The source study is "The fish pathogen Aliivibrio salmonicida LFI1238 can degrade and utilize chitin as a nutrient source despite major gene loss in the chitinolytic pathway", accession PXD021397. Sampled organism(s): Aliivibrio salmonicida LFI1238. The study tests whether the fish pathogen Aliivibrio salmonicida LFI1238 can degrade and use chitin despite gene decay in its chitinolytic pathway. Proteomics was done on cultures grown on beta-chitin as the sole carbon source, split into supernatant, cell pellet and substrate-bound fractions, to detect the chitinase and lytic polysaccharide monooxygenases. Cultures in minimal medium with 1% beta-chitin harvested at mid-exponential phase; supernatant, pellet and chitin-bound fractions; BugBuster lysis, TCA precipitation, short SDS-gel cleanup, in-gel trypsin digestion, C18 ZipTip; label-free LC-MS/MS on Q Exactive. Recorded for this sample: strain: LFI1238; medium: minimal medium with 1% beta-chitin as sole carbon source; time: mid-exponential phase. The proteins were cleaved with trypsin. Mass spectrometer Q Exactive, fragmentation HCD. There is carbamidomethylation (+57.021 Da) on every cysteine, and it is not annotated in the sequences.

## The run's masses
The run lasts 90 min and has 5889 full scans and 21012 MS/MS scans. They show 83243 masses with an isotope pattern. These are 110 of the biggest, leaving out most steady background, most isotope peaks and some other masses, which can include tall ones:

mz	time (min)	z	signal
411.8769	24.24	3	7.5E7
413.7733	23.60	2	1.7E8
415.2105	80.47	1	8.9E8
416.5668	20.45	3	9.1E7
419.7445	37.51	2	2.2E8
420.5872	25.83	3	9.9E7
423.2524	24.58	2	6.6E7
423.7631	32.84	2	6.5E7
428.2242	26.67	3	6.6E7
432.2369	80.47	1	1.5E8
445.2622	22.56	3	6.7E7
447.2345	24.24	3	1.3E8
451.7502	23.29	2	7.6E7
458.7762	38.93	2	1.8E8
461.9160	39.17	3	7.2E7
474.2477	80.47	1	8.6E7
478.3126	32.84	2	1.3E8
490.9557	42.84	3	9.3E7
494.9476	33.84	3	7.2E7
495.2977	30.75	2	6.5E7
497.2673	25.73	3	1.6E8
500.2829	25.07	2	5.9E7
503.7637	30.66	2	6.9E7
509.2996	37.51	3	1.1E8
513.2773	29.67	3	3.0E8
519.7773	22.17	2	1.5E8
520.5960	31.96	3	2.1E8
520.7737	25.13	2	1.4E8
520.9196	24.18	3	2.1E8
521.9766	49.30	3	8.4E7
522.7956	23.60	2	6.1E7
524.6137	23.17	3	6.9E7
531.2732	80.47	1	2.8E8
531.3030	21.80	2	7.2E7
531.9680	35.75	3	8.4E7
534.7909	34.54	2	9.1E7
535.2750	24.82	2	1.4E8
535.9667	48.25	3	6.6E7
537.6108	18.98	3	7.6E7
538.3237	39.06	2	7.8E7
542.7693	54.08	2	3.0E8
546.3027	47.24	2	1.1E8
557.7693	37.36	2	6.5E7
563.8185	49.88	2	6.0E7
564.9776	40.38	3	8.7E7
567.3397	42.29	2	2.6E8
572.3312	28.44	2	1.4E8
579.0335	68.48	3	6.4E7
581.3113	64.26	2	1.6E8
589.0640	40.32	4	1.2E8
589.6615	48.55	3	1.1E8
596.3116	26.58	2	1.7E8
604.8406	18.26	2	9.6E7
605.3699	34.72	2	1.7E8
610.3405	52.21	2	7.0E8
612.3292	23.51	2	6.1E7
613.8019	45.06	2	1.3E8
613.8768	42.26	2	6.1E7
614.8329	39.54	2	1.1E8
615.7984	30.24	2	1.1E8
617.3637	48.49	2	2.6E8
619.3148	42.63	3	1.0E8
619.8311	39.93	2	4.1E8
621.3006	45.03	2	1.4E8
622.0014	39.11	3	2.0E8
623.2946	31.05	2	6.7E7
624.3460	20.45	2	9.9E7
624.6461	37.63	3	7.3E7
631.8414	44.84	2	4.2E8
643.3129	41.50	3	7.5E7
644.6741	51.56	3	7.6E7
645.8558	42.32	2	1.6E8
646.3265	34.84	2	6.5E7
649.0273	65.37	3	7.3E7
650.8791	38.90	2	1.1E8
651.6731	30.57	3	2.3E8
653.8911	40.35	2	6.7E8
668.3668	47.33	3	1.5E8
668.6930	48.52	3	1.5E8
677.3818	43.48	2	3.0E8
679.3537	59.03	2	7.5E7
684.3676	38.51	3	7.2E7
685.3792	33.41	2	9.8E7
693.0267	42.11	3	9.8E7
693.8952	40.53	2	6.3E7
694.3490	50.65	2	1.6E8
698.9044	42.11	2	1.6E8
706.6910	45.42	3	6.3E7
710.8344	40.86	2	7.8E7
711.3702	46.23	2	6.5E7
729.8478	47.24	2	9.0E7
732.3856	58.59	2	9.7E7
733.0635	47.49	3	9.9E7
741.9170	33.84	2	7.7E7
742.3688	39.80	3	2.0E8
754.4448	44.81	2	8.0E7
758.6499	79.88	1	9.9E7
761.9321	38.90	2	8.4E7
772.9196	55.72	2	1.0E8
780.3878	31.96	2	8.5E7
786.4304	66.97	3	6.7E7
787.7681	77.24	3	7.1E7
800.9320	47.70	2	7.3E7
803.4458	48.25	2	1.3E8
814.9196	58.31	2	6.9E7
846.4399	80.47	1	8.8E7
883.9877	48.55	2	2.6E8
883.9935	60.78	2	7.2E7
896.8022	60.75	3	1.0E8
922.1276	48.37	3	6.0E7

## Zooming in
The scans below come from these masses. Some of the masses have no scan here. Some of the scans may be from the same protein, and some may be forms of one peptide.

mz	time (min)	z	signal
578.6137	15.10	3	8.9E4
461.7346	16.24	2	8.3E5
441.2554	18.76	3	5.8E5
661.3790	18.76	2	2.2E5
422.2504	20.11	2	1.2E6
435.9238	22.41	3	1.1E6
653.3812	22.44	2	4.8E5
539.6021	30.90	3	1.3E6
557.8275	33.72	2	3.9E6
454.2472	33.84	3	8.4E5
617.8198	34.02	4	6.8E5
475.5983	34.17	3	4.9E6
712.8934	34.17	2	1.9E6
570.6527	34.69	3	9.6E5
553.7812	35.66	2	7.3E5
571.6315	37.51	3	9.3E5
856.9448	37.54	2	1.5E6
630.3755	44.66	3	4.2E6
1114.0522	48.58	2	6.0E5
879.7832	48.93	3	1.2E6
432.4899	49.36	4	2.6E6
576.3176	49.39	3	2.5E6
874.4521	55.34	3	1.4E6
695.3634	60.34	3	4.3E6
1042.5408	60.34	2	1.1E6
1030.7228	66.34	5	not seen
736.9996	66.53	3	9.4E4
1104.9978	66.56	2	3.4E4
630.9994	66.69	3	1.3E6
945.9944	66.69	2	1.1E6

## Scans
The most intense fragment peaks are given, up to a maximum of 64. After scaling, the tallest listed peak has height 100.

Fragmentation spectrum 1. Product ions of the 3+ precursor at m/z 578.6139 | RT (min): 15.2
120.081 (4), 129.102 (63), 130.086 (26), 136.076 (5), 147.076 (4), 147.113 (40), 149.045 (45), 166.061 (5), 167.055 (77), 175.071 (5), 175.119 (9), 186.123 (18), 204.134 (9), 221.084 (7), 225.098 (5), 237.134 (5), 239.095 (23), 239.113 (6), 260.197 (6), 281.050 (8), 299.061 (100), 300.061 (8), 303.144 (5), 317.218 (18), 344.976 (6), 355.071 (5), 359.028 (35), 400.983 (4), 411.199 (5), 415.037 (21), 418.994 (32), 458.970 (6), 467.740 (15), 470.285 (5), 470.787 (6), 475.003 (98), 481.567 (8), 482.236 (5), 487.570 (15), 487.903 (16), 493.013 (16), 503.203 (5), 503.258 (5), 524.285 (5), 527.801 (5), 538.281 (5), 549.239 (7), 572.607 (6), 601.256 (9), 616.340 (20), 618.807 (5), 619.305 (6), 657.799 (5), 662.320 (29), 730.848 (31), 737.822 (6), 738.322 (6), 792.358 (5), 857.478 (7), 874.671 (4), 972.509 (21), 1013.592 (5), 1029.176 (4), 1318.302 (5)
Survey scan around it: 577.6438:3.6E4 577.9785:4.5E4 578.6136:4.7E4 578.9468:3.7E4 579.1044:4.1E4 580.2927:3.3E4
Assigned peaks: y_1 147.113 | y_2 260.197 | y_3 317.218 | y_11(2+) 618.807 | y_12(2+) 662.320 | y_13(2+) 730.848 | y_13(3+) 487.570 | b_2 175.071 | b_4 411.199 | b_14(2+) 737.822 | y_1-H2O 129.102 | y_1-NH3 130.086 | a_2 147.076 | p-H2O(3+) 572.607 | immonium Y 136.076 | y_13(3+) iso1 487.903 | y_11(2+) iso1 619.305 | b_14(2+) iso1 738.322
Call: SSVHSYRGPGMEEGLK, 90%
Source protein: 2-dehydro-3-deoxyphosphooctonate aldolase (kdsA, B6EHH9)

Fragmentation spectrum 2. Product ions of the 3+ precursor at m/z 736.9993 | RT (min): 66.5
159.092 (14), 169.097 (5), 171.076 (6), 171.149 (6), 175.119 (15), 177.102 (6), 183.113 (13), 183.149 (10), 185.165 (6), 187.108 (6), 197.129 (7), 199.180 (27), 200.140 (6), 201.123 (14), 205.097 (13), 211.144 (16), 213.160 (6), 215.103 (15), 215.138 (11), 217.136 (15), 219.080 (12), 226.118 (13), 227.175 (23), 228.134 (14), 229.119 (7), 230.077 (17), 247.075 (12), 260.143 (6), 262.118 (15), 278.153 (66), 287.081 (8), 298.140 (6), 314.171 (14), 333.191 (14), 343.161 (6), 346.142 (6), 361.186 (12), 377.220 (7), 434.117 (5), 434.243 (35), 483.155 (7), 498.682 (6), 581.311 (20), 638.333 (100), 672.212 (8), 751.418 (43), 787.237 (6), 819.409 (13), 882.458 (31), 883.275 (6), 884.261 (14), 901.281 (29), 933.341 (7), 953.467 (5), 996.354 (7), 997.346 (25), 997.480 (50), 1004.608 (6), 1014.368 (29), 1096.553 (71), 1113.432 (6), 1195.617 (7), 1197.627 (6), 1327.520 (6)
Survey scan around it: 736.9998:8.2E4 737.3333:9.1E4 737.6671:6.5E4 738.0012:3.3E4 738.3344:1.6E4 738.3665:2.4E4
Assigned peaks: y_2 278.153 | y_3 377.220 | y_4 434.243 | y_5 581.311 | y_6 638.333 | y_7 751.418 | y_8 882.458 | y_9 997.480 | y_10 1096.553 | y_11 1195.617 | b_6 672.212 | b_7 787.237 | b_8 901.281 | b_9 1014.368 | b_10 1113.432 | b_12 1327.520 | y_2-H2O 260.143 | b_3-H2O 287.081 | b_4-H2O 434.117 | b_8-H2O 883.275 | b_8-NH3 884.261 | b_9-H2O 996.354 | b_9-NH3 997.346 | internal-GF-CO 177.102 | internal-LV-CO 185.165 | internal-VD-CO 187.108 | internal-NL-CO 200.140 | internal-GF 205.097 | internal-LV 213.160 | internal-VD 215.103 | internal-DM-CO 219.080 | internal-NL 228.134 | internal-DN 230.077 | internal-DM 247.075 | internal-GFG 262.118 | internal-VVD 314.171 | internal-DNL 343.161 | internal-VDM 346.142 | internal-GFGV 361.186 | internal-M(+15.99)GYD 483.155
Call: GSCM(+15.99)GYDNLVVDMLGFGVMK, 99%
Source protein: 2-dehydro-3-deoxyphosphooctonate aldolase (kdsA, B6EHH9)

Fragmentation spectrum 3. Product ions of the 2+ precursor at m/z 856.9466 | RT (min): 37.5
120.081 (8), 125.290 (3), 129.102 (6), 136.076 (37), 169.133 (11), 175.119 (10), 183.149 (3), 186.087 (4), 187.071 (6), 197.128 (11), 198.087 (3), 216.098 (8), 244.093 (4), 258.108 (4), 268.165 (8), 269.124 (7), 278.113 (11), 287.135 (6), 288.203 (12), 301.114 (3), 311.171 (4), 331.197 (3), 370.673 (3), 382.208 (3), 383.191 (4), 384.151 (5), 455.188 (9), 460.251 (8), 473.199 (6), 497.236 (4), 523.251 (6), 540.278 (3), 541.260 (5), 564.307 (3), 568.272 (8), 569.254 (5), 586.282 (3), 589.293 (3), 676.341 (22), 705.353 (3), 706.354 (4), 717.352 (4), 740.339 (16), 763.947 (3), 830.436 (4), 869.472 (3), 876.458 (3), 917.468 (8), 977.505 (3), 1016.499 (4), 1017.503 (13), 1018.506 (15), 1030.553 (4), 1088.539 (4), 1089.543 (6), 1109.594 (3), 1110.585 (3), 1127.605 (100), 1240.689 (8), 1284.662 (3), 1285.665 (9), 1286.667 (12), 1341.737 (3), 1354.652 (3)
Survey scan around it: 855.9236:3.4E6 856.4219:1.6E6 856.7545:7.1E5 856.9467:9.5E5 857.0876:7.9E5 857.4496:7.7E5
Assigned peaks: y_1 175.119 | y_4 460.251 | y_5 589.293 | y_6 717.352 | y_7 830.436 | y_8 917.468 | y_9 1030.553 | y_10 1127.605 | y_10(2+) 564.307 | y_11 1240.689 | y_12 1341.737 | b_2 187.071 | b_3 258.108 | b_5 473.199 | b_6 586.282 | y_2-NH3 287.135 | y_10-H2O 1109.594 | y_10-NH3 1110.585 | b_5-H2O 455.188 | b_6-H2O 568.272 | b_6-NH3 569.254 | internal-AN 186.087 | internal-NT-H2O 198.087 | internal-NT 216.098 | internal-DAN 301.114
Call: ADANTLPLSLQEGVER, 99%
Source protein: Outer membrane efflux protein (VSAL_II0019, B6EQ11)

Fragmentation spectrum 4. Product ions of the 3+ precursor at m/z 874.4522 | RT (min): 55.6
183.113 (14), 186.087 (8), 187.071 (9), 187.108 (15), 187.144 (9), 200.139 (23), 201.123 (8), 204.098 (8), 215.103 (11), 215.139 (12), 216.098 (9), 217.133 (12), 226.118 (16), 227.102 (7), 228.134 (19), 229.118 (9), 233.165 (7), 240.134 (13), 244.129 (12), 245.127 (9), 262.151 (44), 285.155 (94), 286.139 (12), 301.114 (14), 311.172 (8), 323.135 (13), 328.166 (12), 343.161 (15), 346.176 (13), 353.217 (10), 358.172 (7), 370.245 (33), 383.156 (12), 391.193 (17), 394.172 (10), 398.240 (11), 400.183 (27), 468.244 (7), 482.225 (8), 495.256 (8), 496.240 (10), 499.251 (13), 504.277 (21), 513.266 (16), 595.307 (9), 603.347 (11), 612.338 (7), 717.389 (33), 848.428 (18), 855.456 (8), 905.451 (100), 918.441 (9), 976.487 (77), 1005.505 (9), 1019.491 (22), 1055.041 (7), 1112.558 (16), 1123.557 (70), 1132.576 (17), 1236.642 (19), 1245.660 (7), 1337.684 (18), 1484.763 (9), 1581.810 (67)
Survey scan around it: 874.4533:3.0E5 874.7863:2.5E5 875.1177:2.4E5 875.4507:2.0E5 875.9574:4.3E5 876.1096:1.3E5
Assigned peaks: y_2 262.151 | y_3 391.193 | y_4 504.277 | y_5 603.347 | y_6 717.389 | y_7 848.428 | y_8 905.451 | y_9 976.487 | y_10 1123.557 | y_11 1236.642 | y_12 1337.684 | y_13 1484.763 | y_14 1581.810 | y_15(2+) 855.456 | y_18(2+) 1005.505 | y_19(2+) 1055.041 | y_20(2+) 1112.558 | b_3 285.155 | b_4 398.240 | b_5 513.266 | b_6 612.338 | y_2-NH3 245.127 | y_4-NH3(2+) 244.129 | b_5-H2O 495.256 | b_5-NH3 496.240 | b_6-NH3 595.307 | a_4 370.245 | internal-AN 186.087 | internal-DV-CO 187.108 | internal-TL-CO 187.144 | internal-NI-CO 200.139 | internal-ID-CO 201.123 | internal-DV 215.103 | internal-TL 215.139 | internal-NI 228.134 | internal-ID 229.118 | internal-DVA 286.139 | internal-AND 301.114 | internal-PFT-H2O 328.166 | internal-NID 343.161 | internal-PFT 346.176 | internal-NDK 358.172 | internal-GNID 400.183
Call: IGNIDVANDKPFTLFAGMNVLESR, 99%
Source protein: 2-dehydro-3-deoxyphosphooctonate aldolase (kdsA, B6EHH9)

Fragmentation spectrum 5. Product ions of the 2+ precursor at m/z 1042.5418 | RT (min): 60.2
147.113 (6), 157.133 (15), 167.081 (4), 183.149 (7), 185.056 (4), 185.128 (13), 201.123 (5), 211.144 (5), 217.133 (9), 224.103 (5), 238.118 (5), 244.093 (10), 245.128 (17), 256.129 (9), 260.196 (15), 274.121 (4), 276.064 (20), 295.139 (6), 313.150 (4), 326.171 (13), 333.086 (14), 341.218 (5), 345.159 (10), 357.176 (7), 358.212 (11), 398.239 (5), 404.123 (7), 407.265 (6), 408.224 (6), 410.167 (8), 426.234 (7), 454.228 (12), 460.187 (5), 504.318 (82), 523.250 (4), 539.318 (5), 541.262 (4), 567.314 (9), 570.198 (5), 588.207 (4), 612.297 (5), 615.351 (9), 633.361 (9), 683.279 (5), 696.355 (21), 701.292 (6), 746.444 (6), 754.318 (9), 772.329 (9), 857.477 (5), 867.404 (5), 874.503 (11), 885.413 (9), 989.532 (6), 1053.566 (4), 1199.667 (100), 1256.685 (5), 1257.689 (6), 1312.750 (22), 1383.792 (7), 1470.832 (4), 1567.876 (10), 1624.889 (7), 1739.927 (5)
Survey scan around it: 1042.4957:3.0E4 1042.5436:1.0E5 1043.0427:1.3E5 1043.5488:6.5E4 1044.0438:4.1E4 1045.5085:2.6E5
Assigned peaks: y_1 147.113 | y_2 260.196 | y_3 407.265 | y_4 504.318 | y_5 633.361 | y_6 746.444 | y_7 874.503 | y_8 989.532 | y_10 1199.667 | y_11 1312.750 | y_12 1383.792 | y_13 1470.832 | y_14 1567.876 | y_15 1624.889 | y_16 1739.927 | b_2 185.128 | b_3 345.159 | b_4 460.187 | b_7 701.292 | b_8 772.329 | b_9 885.413 | y_5-H2O 615.351 | y_7-NH3 857.477 | b_7-H2O 683.279 | b_8-H2O 754.318 | b_9-H2O 867.404 | a_2 157.133 | internal-LP-CO 183.149 | internal-LP 211.144 | internal-PF-CO 217.133 | internal-PSA-H2O 238.118 | internal-DQ 244.093 | internal-PF 245.128 | internal-PSA 256.129 | internal-LC 274.121 | internal-CD 276.064 | internal-GPSA 313.150 | internal-PLD 326.171 | internal-CDG 333.086 | internal-LDQ 357.176 | internal-PFL 358.212 | internal-PLDQ 454.228 | internal-PLDQL 567.314 | internal-PLDQLE 696.355
Call: ALCDGPSALPLDQLEPFLK, 99%
Source protein: 2-dehydro-3-deoxyphosphooctonate aldolase (kdsA, B6EHH9)

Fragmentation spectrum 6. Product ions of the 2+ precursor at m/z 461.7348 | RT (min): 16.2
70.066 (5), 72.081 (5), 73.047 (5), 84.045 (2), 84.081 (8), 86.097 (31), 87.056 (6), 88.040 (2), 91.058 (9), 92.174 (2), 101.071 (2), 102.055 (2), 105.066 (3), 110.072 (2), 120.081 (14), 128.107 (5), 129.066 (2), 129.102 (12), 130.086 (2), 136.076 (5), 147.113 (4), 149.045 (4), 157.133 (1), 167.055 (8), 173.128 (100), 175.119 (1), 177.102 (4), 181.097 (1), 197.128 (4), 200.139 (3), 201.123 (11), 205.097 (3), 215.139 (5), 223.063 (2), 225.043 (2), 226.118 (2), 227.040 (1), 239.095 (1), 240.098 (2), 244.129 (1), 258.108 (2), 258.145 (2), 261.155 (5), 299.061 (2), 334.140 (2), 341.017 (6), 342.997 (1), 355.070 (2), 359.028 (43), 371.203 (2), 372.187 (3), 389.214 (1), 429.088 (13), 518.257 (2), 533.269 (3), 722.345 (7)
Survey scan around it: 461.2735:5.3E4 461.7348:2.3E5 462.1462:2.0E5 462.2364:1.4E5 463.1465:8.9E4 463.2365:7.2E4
Assigned peaks: y_1 147.113 | y_2 261.155 | y_3 389.214 | y_4 518.257 | y_6 722.345 | b_2 201.123 | b_3 258.145 | y_1-H2O 129.102 | y_1-NH3 130.086 | y_2-NH3 244.129 | y_3-H2O 371.203 | y_3-NH3 372.187 | a_2 173.128 | internal-GF-CO 177.102 | internal-GF 205.097 | internal-EQ-H2O 240.098 | internal-EQ 258.108 | internal-GFE 334.140 | immonium E-H2O 84.045 | immonium K-NH3 84.081 | immonium L/I 86.097 | immonium N 87.056 | immonium Q 101.071 | immonium E 102.055 | immonium F 120.081
Call: SIGFEQNK, 99%
Source protein: Pyrimidine/purine nucleoside phosphorylase (ppnP, B6ERS6)

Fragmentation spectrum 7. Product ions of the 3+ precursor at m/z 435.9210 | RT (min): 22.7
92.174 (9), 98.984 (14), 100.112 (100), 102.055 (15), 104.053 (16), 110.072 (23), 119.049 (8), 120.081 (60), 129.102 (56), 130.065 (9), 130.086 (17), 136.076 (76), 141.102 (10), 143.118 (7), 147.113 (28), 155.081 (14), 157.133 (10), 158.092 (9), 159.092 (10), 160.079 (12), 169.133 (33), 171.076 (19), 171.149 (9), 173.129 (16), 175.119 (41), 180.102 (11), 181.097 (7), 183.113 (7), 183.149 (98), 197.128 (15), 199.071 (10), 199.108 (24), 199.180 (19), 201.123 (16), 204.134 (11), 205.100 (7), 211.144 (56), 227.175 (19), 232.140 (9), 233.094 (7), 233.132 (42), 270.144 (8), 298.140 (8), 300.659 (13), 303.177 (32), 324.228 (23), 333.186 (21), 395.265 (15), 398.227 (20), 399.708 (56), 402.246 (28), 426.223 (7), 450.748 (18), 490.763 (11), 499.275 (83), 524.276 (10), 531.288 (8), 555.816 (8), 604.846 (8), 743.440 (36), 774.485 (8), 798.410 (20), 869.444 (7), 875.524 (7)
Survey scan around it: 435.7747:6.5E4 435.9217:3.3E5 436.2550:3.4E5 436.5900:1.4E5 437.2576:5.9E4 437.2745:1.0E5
Assigned peaks: y_1 175.119 | y_7 774.485 | y_8 875.524 | b_2 233.094 | y_1-NH3 158.092 | a_2 205.100 | immonium M 104.053
Call: MTVVTGSLTIKR, 60%
Source protein: Pyrimidine/purine nucleoside phosphorylase (ppnP, B6ERS6), if the peptide is right

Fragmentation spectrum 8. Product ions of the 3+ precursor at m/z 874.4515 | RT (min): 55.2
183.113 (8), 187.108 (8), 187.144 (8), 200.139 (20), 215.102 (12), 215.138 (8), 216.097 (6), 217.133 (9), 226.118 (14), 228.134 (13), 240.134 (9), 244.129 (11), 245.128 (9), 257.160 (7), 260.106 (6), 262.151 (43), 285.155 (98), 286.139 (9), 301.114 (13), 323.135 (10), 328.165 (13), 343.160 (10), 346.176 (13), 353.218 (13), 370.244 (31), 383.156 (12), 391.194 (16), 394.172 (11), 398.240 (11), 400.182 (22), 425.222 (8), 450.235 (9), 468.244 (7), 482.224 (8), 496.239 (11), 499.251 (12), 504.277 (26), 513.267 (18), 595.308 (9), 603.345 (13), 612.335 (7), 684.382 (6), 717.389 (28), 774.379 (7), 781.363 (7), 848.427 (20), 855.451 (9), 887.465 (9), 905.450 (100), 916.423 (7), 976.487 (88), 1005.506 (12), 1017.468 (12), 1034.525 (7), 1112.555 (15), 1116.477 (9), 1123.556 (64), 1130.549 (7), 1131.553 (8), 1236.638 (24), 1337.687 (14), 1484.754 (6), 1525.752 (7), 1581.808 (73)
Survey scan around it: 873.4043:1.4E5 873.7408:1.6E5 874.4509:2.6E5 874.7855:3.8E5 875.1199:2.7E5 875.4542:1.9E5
Same precursor as scan 4 and at about the same time. Recurring here: that scan's y_10, y_11, y_12, y_13, y_14, y_15(2+), y_18(2+) and y_20(2+).
Assigned peaks: y_2 262.151 | y_3 391.194 | y_4 504.277 | y_5 603.345 | y_6 717.389 | y_7 848.427 | y_8 905.450 | y_9 976.487 | y_10 1123.556 | y_11 1236.638 | y_12 1337.687 | y_13 1484.754 | y_14 1581.808 | y_15(2+) 855.451 | y_18(2+) 1005.506 | y_20(2+) 1112.555 | b_3 285.155 | b_4 398.240 | b_5 513.267 | b_6 612.335 | b_17(2+) 887.465 | y_4-NH3(2+) 244.129 | b_5-NH3 496.239 | b_6-NH3 595.308 | a_3 257.160 | a_4 370.244 | internal-DV-CO 187.108 | internal-TL-CO 187.144 | internal-NI-CO 200.139 | internal-DV 215.102 | internal-TL 215.138 | internal-PF-CO 217.133 | internal-NI 228.134 | internal-PF 245.128 | internal-AGM 260.106 | internal-DVA 286.139 | internal-AND 301.114 | internal-PFT-H2O 328.165 | internal-NID 343.160 | internal-PFT 346.176 | internal-GNID 400.182
Call: IGNIDVANDKPFTLFAGMNVLESR, 99%
Source protein: 2-dehydro-3-deoxyphosphooctonate aldolase (kdsA, B6EHH9)
Probable co-eluting peptide: MVHNGIEYGDMQLITEAYQFMK, 3+, precursor 873.41. Ions: y_3 425.222 | b_7 781.363 | y_7 916.423 | y_8 1017.468 | b_10 1116.477 | y_9 1130.549

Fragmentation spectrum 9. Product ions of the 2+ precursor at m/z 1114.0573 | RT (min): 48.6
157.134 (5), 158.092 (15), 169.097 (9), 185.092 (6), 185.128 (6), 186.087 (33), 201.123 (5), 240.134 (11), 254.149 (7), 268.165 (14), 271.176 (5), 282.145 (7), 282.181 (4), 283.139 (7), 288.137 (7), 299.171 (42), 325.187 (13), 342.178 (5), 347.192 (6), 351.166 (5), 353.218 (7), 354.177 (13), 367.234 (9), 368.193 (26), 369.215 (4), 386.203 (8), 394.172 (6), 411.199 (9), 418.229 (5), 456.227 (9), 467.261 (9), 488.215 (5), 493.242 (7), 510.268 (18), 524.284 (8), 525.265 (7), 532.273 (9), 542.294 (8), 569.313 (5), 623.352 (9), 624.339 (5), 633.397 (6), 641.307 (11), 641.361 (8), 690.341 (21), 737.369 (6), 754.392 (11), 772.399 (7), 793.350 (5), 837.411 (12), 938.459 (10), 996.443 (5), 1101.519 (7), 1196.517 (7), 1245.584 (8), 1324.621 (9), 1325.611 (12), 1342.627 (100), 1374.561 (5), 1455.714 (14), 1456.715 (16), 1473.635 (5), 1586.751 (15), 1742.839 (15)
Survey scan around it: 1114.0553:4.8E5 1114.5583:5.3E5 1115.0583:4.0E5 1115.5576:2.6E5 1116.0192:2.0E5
Assigned peaks: y_3 347.192 | y_4 418.229 | y_5 532.273 | y_7 690.341 | y_8 837.411 | y_9 938.459 | y_10 1101.519 | y_12 1245.584 | y_13 1342.627 | y_14 1455.714 | y_15 1586.751 | y_17 1742.839 | b_2 186.087 | b_3 299.171 | b_4 386.203 | b_6 542.294 | b_7 641.361 | b_8 772.399 | y_13-H2O 1324.621 | y_13-NH3 1325.611 | b_3-NH3 282.145 | b_4-H2O 368.193 | b_5-H2O 467.261 | b_6-H2O 524.284 | b_6-NH3 525.265 | b_7-H2O 623.352 | b_7-NH3 624.339 | b_8-H2O 754.392 | a_2 158.092 | a_3 271.176 | internal-AI-CO 157.134 | internal-AI 185.128 | internal-IS 201.123 | internal-LPG 268.165 | internal-GVM 288.137 | y_14 iso1 1456.715
Call: NAISVGVMLPGSYTFGTNAAEK, 99%
Source protein: Pyrimidine/purine nucleoside phosphorylase (ppnP, B6ERS6)

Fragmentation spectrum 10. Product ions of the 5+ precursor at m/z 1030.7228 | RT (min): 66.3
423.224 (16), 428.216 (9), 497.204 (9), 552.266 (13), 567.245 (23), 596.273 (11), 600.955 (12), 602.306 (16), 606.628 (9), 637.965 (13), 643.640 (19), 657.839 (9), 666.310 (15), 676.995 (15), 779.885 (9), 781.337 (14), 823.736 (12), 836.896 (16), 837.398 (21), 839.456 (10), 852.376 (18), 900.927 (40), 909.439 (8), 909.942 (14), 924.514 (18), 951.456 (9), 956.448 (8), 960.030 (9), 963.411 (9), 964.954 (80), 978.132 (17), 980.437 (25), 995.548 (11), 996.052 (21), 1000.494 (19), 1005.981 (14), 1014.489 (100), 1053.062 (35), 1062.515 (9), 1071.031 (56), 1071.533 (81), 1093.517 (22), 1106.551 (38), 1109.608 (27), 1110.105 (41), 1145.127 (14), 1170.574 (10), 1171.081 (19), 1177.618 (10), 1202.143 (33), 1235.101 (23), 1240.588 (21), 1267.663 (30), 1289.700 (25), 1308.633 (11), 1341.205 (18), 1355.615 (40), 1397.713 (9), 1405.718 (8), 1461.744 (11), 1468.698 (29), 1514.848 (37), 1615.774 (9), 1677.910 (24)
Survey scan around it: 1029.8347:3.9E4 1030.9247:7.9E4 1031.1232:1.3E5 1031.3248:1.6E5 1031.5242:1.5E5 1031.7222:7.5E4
Assigned peaks: none
Call: not identified

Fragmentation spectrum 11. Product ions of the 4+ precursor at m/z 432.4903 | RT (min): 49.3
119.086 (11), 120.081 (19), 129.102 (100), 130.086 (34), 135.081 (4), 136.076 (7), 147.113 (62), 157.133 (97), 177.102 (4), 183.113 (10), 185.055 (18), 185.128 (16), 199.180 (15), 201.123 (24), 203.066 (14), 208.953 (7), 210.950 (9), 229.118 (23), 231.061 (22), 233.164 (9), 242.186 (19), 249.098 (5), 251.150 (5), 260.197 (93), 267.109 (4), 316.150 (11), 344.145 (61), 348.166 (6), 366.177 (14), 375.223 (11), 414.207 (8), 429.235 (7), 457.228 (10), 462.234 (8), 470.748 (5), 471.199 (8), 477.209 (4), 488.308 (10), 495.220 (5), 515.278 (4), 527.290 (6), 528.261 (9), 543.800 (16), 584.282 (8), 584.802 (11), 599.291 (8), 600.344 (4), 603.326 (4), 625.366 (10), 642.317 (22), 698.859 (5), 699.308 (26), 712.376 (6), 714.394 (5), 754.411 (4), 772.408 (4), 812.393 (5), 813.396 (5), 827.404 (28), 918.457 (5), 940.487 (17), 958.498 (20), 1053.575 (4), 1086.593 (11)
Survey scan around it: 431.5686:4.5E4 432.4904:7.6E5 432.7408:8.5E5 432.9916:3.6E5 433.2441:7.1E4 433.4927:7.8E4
Assigned peaks: y_1 147.113 | y_2 260.197 | y_3 375.223 | y_4 488.308 | y_5 625.366 | y_6 754.411 | y_8 958.498 | y_9 1086.593 | y_9(2+) 543.800 | y_10(2+) 600.344 | y_12(2+) 714.394 | b_2 185.128 | b_5 528.261 | y_1-H2O 129.102 | y_1-NH3 130.086 | y_2-H2O 242.186 | y_8-H2O 940.487 | y_8-H2O(2+) 470.748 | a_2 157.133 | internal-LD-CO 201.123 | internal-DD-CO 203.066 | internal-LD 229.118 | internal-DD 231.061 | internal-EH-H2O 249.098 | internal-HI 251.150 | internal-EH 267.109 | internal-LDD 344.145 | internal-HID 366.177 | internal-LDDL 457.228 | internal-KGFE 462.234 | internal-GFEH 471.199 | internal-EHID 495.220 | immonium F 120.081
Call: ALDDLIKGFEHIDIK, 99%
Source protein: 2-dehydro-3-deoxyphosphooctonate aldolase (kdsA, B6EHH9)

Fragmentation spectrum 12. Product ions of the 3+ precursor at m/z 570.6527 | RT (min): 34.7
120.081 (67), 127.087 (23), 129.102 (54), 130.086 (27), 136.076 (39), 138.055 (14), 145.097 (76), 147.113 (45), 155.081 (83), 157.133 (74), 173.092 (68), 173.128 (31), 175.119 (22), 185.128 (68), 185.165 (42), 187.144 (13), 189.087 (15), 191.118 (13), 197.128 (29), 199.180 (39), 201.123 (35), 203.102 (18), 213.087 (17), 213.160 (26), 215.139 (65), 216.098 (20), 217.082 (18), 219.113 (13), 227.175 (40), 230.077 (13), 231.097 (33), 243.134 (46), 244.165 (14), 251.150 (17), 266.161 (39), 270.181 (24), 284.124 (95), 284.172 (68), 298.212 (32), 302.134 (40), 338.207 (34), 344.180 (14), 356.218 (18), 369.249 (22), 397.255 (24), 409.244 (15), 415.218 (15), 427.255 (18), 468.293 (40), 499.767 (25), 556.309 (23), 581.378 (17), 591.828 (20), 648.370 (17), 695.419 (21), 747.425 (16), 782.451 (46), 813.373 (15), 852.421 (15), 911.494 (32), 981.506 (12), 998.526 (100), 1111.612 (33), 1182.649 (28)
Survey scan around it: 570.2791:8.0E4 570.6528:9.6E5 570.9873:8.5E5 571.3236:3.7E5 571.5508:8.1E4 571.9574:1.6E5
Assigned peaks: y_1 147.113 | y_2 284.172 | y_3 397.255 | y_4 468.293 | y_5 581.378 | y_6 695.419 | y_7 782.451 | y_8 911.494 | y_9 998.526 | y_9(2+) 499.767 | y_10 1111.612 | y_10(2+) 556.309 | y_11 1182.649 | y_11(2+) 591.828 | y_12(2+) 648.370 | b_2 173.092 | b_3 302.134 | b_4 415.218 | y_1-H2O 129.102 | y_1-NH3 130.086 | y_2-H2O 266.161 | y_9-NH3 981.506 | b_2-H2O 155.081 | b_3-H2O 284.124 | a_2 145.097 | internal-LA-CO 157.133 | internal-LS-CO 173.128 | internal-LA 185.128 | internal-SE-CO 189.087 | internal-IL-CO 199.180 | internal-LS 201.123 | internal-TE-CO 203.102 | internal-TE-H2O 213.087 | internal-EI-CO 215.139 | internal-SE 217.082 | internal-IL 227.175 | internal-TE 231.097 | internal-EI 243.134 | internal-IH 251.150 | internal-ILA 298.212 | internal-EIL-H2O 338.207 | internal-TEI 344.180 | internal-EIL 356.218 | internal-EILA 427.255
Call: ATEILALSESNLAIHK, 99%
Source protein: Outer membrane efflux protein (VSAL_II0019, B6EQ11)

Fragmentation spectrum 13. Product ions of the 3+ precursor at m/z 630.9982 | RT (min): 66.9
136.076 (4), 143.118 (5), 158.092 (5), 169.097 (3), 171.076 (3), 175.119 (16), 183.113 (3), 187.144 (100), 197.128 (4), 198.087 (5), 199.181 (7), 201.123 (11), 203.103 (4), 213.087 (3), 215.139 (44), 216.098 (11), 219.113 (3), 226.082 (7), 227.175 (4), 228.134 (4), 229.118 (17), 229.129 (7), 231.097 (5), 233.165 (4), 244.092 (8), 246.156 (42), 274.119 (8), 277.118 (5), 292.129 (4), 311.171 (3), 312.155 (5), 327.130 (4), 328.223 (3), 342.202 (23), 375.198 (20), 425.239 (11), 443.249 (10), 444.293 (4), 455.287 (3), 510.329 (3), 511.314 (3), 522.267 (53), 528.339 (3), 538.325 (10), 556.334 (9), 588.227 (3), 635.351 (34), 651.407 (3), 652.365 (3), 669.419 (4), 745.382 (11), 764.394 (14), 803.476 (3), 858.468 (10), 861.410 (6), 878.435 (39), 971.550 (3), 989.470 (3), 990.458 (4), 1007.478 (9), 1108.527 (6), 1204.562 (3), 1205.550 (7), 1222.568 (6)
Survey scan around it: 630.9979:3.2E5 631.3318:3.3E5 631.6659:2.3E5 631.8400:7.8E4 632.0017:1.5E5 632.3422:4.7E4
Assigned peaks: y_1 175.119 | y_2 246.156 | y_3 375.198 | y_4 522.267 | y_5 635.351 | y_6 764.394 | y_7 878.435 | y_8 1007.478 | y_9 1108.527 | y_10 1222.568 | b_2 215.139 | b_3 328.223 | b_4 443.249 | b_5 556.334 | b_6 669.419 | y_1-NH3 158.092 | y_2-NH3 229.129 | y_7-NH3 861.410 | y_8-H2O 989.470 | y_8-NH3 990.458 | y_10-H2O 1204.562 | y_10-NH3 1205.550 | b_2-H2O 197.128 | b_4-H2O 425.239 | b_5-H2O 538.325 | b_6-H2O 651.407 | a_2 187.144 | a_5 528.339 | internal-NT-H2O 198.087 | internal-LL-CO 199.181 | internal-LD-CO 201.123 | internal-TE-CO 203.103 | internal-TE-H2O 213.087 | internal-NT 216.098 | internal-EN-H2O 226.082 | internal-LL 227.175 | internal-LN 228.134 | internal-LD 229.118 | internal-TE 231.097 | internal-EN 244.092 | internal-FE 277.118 | internal-LLD 342.202 | internal-LLDL 455.287
Call: TLLDLLNTENELFEAR, 99%
Source protein: Outer membrane efflux protein (VSAL_II0019, B6EQ11)
Probable co-eluting peptide: GSFLIDADGLVR, 2+, precursor 631.84. Ions: b_3 292.129 | y_4 444.293 | y_7 745.382 | y_8 858.468 | y_9 971.550

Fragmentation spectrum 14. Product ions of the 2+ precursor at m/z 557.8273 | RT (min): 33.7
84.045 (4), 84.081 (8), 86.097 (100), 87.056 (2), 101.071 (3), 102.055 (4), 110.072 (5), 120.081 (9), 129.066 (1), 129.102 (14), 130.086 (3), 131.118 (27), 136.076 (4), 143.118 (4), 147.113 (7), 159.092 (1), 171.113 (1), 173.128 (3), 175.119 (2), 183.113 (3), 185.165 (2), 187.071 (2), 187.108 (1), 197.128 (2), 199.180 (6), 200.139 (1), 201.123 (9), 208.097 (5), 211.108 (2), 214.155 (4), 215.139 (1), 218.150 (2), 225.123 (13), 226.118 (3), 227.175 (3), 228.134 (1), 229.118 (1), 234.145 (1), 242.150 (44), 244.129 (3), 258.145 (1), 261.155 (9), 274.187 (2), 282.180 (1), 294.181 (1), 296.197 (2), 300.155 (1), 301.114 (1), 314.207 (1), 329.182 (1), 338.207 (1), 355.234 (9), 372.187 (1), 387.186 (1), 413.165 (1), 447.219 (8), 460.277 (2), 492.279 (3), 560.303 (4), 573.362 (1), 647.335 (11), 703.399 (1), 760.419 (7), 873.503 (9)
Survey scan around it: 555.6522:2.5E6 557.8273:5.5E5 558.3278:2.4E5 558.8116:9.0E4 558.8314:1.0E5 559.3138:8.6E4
Assigned peaks: y_1 147.113 | y_2 261.155 | y_4 447.219 | y_5 560.303 | y_6 647.335 | y_7 760.419 | y_8 873.503 | b_2 242.150 | b_3 355.234 | y_1-H2O 129.102 | y_1-NH3 130.086 | y_2-NH3 244.129 | y_3-H2O 372.187 | y_9-H2O(2+) 492.279 | b_2-NH3 225.123 | b_3-NH3 338.207 | a_2 214.155 | internal-LG-CO 143.118 | internal-LG 171.113 | internal-IS-CO 173.128 | internal-IS-H2O 183.113 | internal-GE 187.071 | internal-LI-CO 199.180 | internal-IS 201.123 | internal-LI 227.175 | internal-SLG 258.145 | internal-LIS-H2O 296.197 | internal-LGE 300.155 | internal-GEN 301.114 | internal-LIS 314.207 | internal-SLGE 387.186 | immonium E-H2O 84.045 | immonium K-NH3 84.081 | immonium L/I 86.097 | immonium N 87.056 | immonium Q 101.071 | immonium E 102.055
Call: LQLISLGENK, 99%
Source protein: Outer membrane efflux protein (VSAL_II0019, B6EQ11)

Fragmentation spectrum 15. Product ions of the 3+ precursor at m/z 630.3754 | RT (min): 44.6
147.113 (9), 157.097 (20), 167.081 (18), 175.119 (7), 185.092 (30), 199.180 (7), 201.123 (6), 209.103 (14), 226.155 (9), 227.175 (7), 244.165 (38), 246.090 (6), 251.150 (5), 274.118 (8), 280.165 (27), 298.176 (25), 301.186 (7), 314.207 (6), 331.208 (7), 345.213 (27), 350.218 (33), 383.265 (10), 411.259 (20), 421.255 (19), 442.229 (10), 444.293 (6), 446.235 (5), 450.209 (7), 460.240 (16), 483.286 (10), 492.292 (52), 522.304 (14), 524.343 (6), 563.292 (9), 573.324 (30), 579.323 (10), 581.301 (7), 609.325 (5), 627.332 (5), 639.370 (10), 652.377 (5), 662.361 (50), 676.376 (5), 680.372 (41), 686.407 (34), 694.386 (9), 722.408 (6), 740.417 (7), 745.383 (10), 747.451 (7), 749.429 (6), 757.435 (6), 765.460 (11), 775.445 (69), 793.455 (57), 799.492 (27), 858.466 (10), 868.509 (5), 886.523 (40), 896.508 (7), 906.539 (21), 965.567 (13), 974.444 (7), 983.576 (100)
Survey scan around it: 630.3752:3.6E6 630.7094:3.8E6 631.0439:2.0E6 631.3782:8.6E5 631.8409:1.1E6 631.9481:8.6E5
Assigned peaks: y_1 147.113 | y_2 244.165 | y_3 345.213 | y_4 460.240 | y_5 573.324 | y_6 686.407 | y_7 799.492 | y_8 886.523 | y_9 983.576 | y_9(2+) 492.292 | b_3 350.218 | b_4 421.255 | b_5 522.304 | b_6 579.323 | b_7 680.372 | b_8 793.455 | b_9 906.539 | y_2-H2O 226.155 | y_4-H2O 442.229 | y_8-H2O 868.509 | y_9-H2O 965.567 | y_9-H2O(2+) 483.286 | b_7-H2O 662.361 | b_8-H2O 775.445 | a_7 652.377 | a_8 765.460 | internal-PS-CO 157.097 | internal-PS-H2O 167.081 | internal-PS 185.092 | internal-LI-CO 199.180 | internal-SL 201.123 | internal-HA 209.103 | internal-LI 227.175 | internal-LH 251.150 | internal-IPS-H2O 280.165 | internal-IPS 298.176 | internal-SLL 314.207 | internal-LIPS 411.259 | internal-PSLLI 524.343 | internal-PSLLID 639.370
Call: VLHATGTLIPSLLIDTPK, 99%
Source protein: Outer membrane efflux protein (VSAL_II0019, B6EQ11)

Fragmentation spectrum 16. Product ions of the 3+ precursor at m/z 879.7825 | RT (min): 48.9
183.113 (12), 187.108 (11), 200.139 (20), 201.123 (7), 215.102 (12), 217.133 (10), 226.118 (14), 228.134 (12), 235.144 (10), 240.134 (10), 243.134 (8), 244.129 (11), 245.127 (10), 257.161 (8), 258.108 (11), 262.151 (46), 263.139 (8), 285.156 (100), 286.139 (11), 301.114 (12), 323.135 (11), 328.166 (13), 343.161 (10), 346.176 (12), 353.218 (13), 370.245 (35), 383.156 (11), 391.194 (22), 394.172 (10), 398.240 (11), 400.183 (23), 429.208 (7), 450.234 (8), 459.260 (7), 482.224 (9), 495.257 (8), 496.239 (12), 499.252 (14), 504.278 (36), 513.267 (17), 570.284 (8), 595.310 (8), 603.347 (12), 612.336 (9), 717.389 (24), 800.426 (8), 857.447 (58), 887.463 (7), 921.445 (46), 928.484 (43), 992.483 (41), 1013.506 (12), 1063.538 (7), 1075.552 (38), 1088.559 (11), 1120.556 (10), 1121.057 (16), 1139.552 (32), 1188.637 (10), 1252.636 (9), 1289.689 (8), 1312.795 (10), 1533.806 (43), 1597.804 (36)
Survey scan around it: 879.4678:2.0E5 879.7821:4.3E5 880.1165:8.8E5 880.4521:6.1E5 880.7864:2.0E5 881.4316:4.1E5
Relative to scan 4, the neutral mass is about 15.99 Da heavier. Recurring here: that scan's b_4, b_5, b_6, y_2, y_3, y_4, y_5 and y_6. Shifted by that mass: scan 4's y_8 to 921.445, y_9 to 992.483, y_10 to 1139.552, y_11 to 1252.636, y_14 to 1597.804.
Assigned peaks: y_2 262.151 | y_3 391.194 | y_4 504.278 | y_5 603.347 | y_6 717.389 | y_8 921.445 | y_9 992.483 | y_10 1139.552 | y_10(2+) 570.284 | y_11 1252.636 | y_14 1597.804 | y_18(2+) 1013.506 | y_20(2+) 1120.556 | b_3 285.156 | b_4 398.240 | b_5 513.267 | b_6 612.336 | b_17(2+) 887.463 | y_2-NH3 245.127 | y_4-NH3(2+) 244.129 | y_7-CH4SO 800.426 | y_8-CH4SO 857.447 | y_9-CH4SO 928.484 | y_10-CH4SO 1075.552 | y_11-CH4SO 1188.637 | y_12-CH4SO 1289.689 | y_14-CH4SO 1533.806 | y_20-CH4SO(2+) 1088.559 | b_5-H2O 495.257 | b_5-NH3 496.239 | b_6-NH3 595.310 | a_3 257.161 | a_4 370.245 | internal-DV-CO 187.108 | internal-NI-CO 200.139 | internal-DV 215.102 | internal-NI 228.134 | internal-LE 243.134 | internal-DVA 286.139 | internal-AND 301.114 | internal-PFT-H2O 328.166 | internal-NID 343.161 | internal-PFT 346.176 | internal-GNID 400.183 | internal-ANDK 429.208 | internal-PFTL 459.260 | y_20(2+) iso1 1121.057
Call: IGNIDVANDKPFTLFAGM(+15.99)NVLESR, 99%
Source protein: 2-dehydro-3-deoxyphosphooctonate aldolase (kdsA, B6EHH9)

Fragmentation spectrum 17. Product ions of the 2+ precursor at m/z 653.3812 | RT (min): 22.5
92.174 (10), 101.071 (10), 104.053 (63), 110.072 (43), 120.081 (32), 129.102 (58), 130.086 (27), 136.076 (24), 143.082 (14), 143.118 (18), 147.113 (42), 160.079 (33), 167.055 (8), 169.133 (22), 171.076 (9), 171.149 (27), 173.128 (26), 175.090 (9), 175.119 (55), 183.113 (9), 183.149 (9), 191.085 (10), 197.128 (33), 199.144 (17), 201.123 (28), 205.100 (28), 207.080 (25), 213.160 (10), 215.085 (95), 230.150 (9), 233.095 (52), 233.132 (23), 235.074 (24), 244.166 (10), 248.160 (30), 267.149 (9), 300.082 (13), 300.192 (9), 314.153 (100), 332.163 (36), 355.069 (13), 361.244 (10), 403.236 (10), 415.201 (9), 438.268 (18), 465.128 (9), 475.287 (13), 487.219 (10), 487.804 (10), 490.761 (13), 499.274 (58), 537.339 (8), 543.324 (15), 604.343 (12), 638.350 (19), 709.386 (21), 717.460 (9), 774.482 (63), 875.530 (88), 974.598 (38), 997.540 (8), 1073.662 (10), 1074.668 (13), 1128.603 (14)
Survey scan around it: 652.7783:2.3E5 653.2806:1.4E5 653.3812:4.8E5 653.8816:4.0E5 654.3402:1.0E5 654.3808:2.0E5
Assigned peaks: y_1 175.119 | y_6 717.460 | y_7 774.482 | y_8 875.530 | y_8(2+) 438.268 | y_9 974.598 | y_9(2+) 487.804 | y_10 1073.662 | y_10(2+) 537.339 | b_2 233.095 | b_3 332.163 | b_2-H2O 215.085 | b_3-H2O 314.153 | a_2 205.100 | internal-VV-CO 171.149 | internal-TV-CO 173.128 | internal-TV-H2O 183.113 | internal-VV 199.144 | internal-TV 201.123 | internal-TVV 300.192 | immonium M 104.053 | y_10 iso1 1074.668
Call: MTVVTGSLTIKR, 99%
Source protein: Pyrimidine/purine nucleoside phosphorylase (ppnP, B6ERS6)
Probable co-eluting peptide: M(+15.99)SDDMAYNLTK, 2+, precursor 652.78. Ions: y_1 147.113 | b_2 235.074 | y_2 248.160 | y_3 361.244 | b_4 465.128 | y_4 475.287 | y_5 638.350 | y_6 709.386

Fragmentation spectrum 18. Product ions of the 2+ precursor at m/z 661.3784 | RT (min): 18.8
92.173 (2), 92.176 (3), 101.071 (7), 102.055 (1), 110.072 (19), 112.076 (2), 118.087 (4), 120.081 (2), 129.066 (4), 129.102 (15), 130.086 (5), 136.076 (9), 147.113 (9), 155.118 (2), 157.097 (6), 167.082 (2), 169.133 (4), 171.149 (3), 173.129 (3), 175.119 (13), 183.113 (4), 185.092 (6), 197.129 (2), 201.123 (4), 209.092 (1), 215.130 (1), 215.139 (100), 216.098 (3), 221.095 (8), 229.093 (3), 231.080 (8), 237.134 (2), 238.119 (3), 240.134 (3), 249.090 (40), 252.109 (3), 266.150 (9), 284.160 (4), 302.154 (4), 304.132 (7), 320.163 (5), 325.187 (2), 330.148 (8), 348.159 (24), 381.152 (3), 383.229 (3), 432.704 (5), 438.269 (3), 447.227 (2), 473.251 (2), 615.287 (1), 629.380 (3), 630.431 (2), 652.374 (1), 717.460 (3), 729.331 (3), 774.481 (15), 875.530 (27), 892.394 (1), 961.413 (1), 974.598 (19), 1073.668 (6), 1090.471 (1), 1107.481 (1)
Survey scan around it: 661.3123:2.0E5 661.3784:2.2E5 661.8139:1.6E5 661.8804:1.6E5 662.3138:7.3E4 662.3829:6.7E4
Against scan 17, this peptide measures about 15.99 Da heavier. Shared peaks include that scan's y_1, y_6, y_7, y_8, y_8(2+), y_9 and y_10. Moved by the same mass: that scan's b_2 to 249.090, b_3 to 348.159.
Assigned peaks: y_1 175.119 | y_5 630.431 | y_6 717.460 | y_7 774.481 | y_8 875.530 | y_8(2+) 438.269 | y_9 974.598 | y_10 1073.668 | b_2 249.090 | b_3 348.159 | b_4 447.227 | b_2-CH4SO 185.092 | b_2-H2O 231.080 | b_3-CH4SO 284.160 | b_3-H2O 330.148 | b_4-CH4SO 383.229 | a_2 221.095 | a_3 320.163 | p-CH4SO(2+) 629.380 | p-H2O(2+) 652.374
Call: M(+15.99)TVVTGSLTIKR, 99%
Source protein: Pyrimidine/purine nucleoside phosphorylase (ppnP, B6ERS6)

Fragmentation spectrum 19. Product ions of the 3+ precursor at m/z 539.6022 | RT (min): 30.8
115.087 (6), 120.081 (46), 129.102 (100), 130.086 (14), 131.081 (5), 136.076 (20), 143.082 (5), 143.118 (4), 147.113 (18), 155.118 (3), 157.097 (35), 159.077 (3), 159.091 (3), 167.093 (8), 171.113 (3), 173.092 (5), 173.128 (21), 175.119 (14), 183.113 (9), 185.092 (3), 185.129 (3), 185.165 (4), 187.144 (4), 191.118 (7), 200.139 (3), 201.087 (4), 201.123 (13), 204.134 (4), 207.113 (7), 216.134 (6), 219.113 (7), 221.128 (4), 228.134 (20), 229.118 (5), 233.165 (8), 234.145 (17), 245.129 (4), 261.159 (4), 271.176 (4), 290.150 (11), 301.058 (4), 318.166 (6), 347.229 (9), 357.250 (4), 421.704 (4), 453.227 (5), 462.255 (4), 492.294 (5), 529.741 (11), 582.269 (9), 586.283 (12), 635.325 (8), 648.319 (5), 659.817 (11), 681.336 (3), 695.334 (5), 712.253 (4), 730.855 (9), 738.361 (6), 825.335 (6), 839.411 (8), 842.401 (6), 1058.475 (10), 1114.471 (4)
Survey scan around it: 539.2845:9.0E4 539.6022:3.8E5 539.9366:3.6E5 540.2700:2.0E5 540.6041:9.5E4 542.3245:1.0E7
Assigned peaks: none
Call: not identified

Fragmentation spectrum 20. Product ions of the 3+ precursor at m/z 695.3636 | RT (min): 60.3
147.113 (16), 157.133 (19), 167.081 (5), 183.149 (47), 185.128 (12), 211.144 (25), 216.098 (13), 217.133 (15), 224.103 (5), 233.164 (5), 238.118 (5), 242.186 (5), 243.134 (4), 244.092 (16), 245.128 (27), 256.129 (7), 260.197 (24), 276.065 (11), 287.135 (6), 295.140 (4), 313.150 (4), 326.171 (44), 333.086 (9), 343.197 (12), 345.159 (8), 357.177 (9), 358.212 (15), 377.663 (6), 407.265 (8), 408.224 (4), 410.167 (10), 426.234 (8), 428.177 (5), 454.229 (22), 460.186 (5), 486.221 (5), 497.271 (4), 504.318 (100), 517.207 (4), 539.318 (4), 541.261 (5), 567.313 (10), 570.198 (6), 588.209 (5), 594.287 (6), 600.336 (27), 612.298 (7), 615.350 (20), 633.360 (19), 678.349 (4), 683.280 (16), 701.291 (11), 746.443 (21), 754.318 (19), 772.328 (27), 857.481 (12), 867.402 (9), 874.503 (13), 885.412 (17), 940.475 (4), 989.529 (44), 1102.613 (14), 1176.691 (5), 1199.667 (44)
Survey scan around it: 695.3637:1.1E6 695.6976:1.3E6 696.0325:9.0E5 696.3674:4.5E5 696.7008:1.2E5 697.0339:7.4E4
The same neutral mass as scan 5, in a different charge state and at about the same time. Recurring here: scan 5's y_2, y_3, y_4, y_5, y_6, y_7, y_8 and y_10.
Assigned peaks: y_1 147.113 | y_2 260.197 | y_3 407.265 | y_4 504.318 | y_5 633.360 | y_6 746.443 | y_7 874.503 | y_8 989.529 | y_9 1102.613 | y_10 1199.667 | y_10(2+) 600.336 | b_2 185.128 | b_3 345.159 | b_4 460.186 | b_5 517.207 | b_7 701.291 | b_8 772.328 | b_9 885.412 | y_2-H2O 242.186 | y_5-H2O 615.350 | y_7-NH3 857.481 | b_7-H2O 683.280 | b_8-H2O 754.318 | b_9-H2O 867.402 | a_2 157.133 | internal-LP-CO 183.149 | internal-LP 211.144 | internal-DQ-CO 216.098 | internal-PF-CO 217.133 | internal-PSA-H2O 238.118 | internal-LE 243.134 | internal-DQ 244.092 | internal-PF 245.128 | internal-PSA 256.129 | internal-CD 276.065 | internal-GPSA 313.150 | internal-PLD 326.171 | internal-CDG 333.086 | internal-LDQ 357.177 | internal-PFL 358.212 | internal-PLDQ 454.229 | internal-DQLE 486.221 | internal-PLDQL 567.313
Call: ALCDGPSALPLDQLEPFLK, 99%
Source protein: 2-dehydro-3-deoxyphosphooctonate aldolase (kdsA, B6EHH9)

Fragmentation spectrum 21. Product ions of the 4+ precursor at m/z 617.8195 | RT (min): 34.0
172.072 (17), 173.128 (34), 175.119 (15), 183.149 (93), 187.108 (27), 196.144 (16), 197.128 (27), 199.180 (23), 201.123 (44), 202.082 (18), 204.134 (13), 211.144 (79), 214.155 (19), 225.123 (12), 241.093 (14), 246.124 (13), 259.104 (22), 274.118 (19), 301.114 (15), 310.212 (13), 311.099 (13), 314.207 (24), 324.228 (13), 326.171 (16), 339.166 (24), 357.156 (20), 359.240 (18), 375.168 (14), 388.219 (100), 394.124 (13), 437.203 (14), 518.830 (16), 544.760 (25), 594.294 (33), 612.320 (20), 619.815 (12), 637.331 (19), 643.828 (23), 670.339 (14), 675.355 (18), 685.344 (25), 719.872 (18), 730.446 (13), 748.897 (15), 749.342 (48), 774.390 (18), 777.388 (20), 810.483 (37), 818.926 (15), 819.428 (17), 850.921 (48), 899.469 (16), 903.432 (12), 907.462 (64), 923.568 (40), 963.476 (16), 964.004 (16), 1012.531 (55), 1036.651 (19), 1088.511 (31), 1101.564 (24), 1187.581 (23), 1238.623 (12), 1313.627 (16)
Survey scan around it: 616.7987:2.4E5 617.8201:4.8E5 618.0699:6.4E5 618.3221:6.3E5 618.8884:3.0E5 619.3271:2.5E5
Assigned peaks: y_2 204.134 | y_4 388.219 | y_10 1101.564 | y_11 1238.623 | y_11(2+) 619.815 | y_12(2+) 670.339 | y_13(2+) 719.872 | y_14(2+) 777.388 | y_15(2+) 850.921 | y_16(2+) 907.462 | y_17(2+) 964.004 | y_18(2+) 1012.531 | y_18(3+) 675.355 | b_2 187.108 | b_7-H2O 637.331 | internal-SNG-H2O 241.093 | internal-SNG 259.104 | internal-PII 324.228
Call: VSNGSPIIFDVTHSLQNRDPSGK, 99%
Source protein: 2-dehydro-3-deoxyphosphooctonate aldolase (kdsA, B6EHH9)
Probable co-eluting peptide: QLDPLVVGQEHYDIAR, 3+, precursor 618.32. Ions: y_1 175.119 | y_3 359.240 | y_6 774.390 | y_7 903.432 | y_9 1088.511 | y_10 1187.581

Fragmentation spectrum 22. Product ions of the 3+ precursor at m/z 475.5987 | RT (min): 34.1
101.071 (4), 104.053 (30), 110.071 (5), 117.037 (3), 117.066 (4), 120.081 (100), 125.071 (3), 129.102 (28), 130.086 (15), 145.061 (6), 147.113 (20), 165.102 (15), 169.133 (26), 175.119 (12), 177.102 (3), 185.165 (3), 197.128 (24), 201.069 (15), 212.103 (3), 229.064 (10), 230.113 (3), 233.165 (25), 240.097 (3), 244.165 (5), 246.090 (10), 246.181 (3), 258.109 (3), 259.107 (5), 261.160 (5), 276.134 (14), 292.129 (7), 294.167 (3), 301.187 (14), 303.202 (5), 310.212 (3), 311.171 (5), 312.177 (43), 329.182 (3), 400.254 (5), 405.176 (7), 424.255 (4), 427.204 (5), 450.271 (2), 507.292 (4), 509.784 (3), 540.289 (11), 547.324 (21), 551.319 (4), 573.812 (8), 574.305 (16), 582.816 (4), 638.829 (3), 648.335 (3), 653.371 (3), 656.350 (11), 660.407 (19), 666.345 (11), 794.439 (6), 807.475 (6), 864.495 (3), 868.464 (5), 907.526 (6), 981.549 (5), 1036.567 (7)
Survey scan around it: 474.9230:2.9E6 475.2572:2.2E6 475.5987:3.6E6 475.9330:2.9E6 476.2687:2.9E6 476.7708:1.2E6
Assigned peaks: y_1 147.113 | y_2 246.181 | y_3 303.202 | y_4 450.271 | y_5 551.319 | y_6 666.345 | y_7 794.439 | y_8 907.526 | y_9 1036.567 | y_10(2+) 582.816 | y_11(2+) 656.350 | b_2 261.160 | y_1-H2O 129.102 | y_1-NH3 130.086 | y_6-H2O 648.335 | y_9-H2O(2+) 509.784 | y_10-H2O(2+) 573.812 | y_10-NH3(2+) 574.305 | a_2 233.165 | internal-FQE 405.176 | immonium Q 101.071 | immonium F 120.081
Call: IFQELKDTFGVK, 99%
Source protein: 2-dehydro-3-deoxyphosphooctonate aldolase (kdsA, B6EHH9)
Probable co-eluting peptide: SGFIFVGPK, 2+, precursor 476.27. Ions: b_2 145.061 | y_2 244.165 | b_3 292.129 | y_3 301.187 | y_4 400.254 | y_5 547.324 | y_6 660.407 | y_7 807.475 | y_8 864.495

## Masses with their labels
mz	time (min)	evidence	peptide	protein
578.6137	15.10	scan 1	SSVHSYRGPGMEEGLK	kdsA
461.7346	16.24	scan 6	SIGFEQNK	ppnP
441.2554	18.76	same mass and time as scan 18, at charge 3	M(+15.99)TVVTGSLTIKR	ppnP
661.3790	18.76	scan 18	M(+15.99)TVVTGSLTIKR	ppnP
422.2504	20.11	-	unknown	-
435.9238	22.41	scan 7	MTVVTGSLTIKR (uncertain)	ppnP, if the peptide is right
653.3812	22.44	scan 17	MTVVTGSLTIKR	ppnP
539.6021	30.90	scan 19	unknown	-
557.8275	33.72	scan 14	LQLISLGENK	Outer membrane efflux protein (B6EQ11)
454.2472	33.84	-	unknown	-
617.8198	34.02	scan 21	VSNGSPIIFDVTHSLQNRDPSGK	kdsA
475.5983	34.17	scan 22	IFQELKDTFGVK	kdsA
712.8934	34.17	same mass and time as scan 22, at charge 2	IFQELKDTFGVK	kdsA
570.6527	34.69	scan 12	ATEILALSESNLAIHK	Outer membrane efflux protein (B6EQ11)
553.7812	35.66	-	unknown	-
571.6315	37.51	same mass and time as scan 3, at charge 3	ADANTLPLSLQEGVER	Outer membrane efflux protein (B6EQ11)
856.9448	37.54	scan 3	ADANTLPLSLQEGVER	Outer membrane efflux protein (B6EQ11)
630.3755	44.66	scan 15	VLHATGTLIPSLLIDTPK	Outer membrane efflux protein (B6EQ11)
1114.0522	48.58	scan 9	NAISVGVMLPGSYTFGTNAAEK	ppnP
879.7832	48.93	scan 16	IGNIDVANDKPFTLFAGM(+15.99)NVLESR	kdsA
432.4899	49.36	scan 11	ALDDLIKGFEHIDIK	kdsA
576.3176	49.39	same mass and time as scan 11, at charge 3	ALDDLIKGFEHIDIK	kdsA
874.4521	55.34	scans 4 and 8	IGNIDVANDKPFTLFAGMNVLESR	kdsA
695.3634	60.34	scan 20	ALCDGPSALPLDQLEPFLK	kdsA
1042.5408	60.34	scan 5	ALCDGPSALPLDQLEPFLK	kdsA
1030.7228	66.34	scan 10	unknown	-
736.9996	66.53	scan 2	GSCM(+15.99)GYDNLVVDMLGFGVMK	kdsA
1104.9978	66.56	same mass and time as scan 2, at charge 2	GSCM(+15.99)GYDNLVVDMLGFGVMK	kdsA
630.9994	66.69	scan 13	TLLDLLNTENELFEAR	Outer membrane efflux protein (B6EQ11)
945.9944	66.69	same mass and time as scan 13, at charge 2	TLLDLLNTENELFEAR	Outer membrane efflux protein (B6EQ11)

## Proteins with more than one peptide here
- Scans 1, 2, 4, 5, 8, 11, 16, 20, 21 and 22: 7 peptides of 2-dehydro-3-deoxyphosphooctonate aldolase (kdsA, B6EHH9). These scans cover residues 9-32, 65-92, 170-189, 191-213, 248-266 and 270-284 of its 284 residues.
- Scans 3, 12, 13, 14 and 15: 5 peptides of Outer membrane efflux protein (VSAL_II0019, B6EQ11). These scans cover residues 121-130, 144-159, 223-238, 379-394 and 411-428 of its 440 residues.
- Scans 6, 9, 17 and 18: 3 peptides of Pyrimidine/purine nucleoside phosphorylase (ppnP, B6ERS6). These scans cover residues 14-55 of its 93 residues. Scan 7 may belong here too.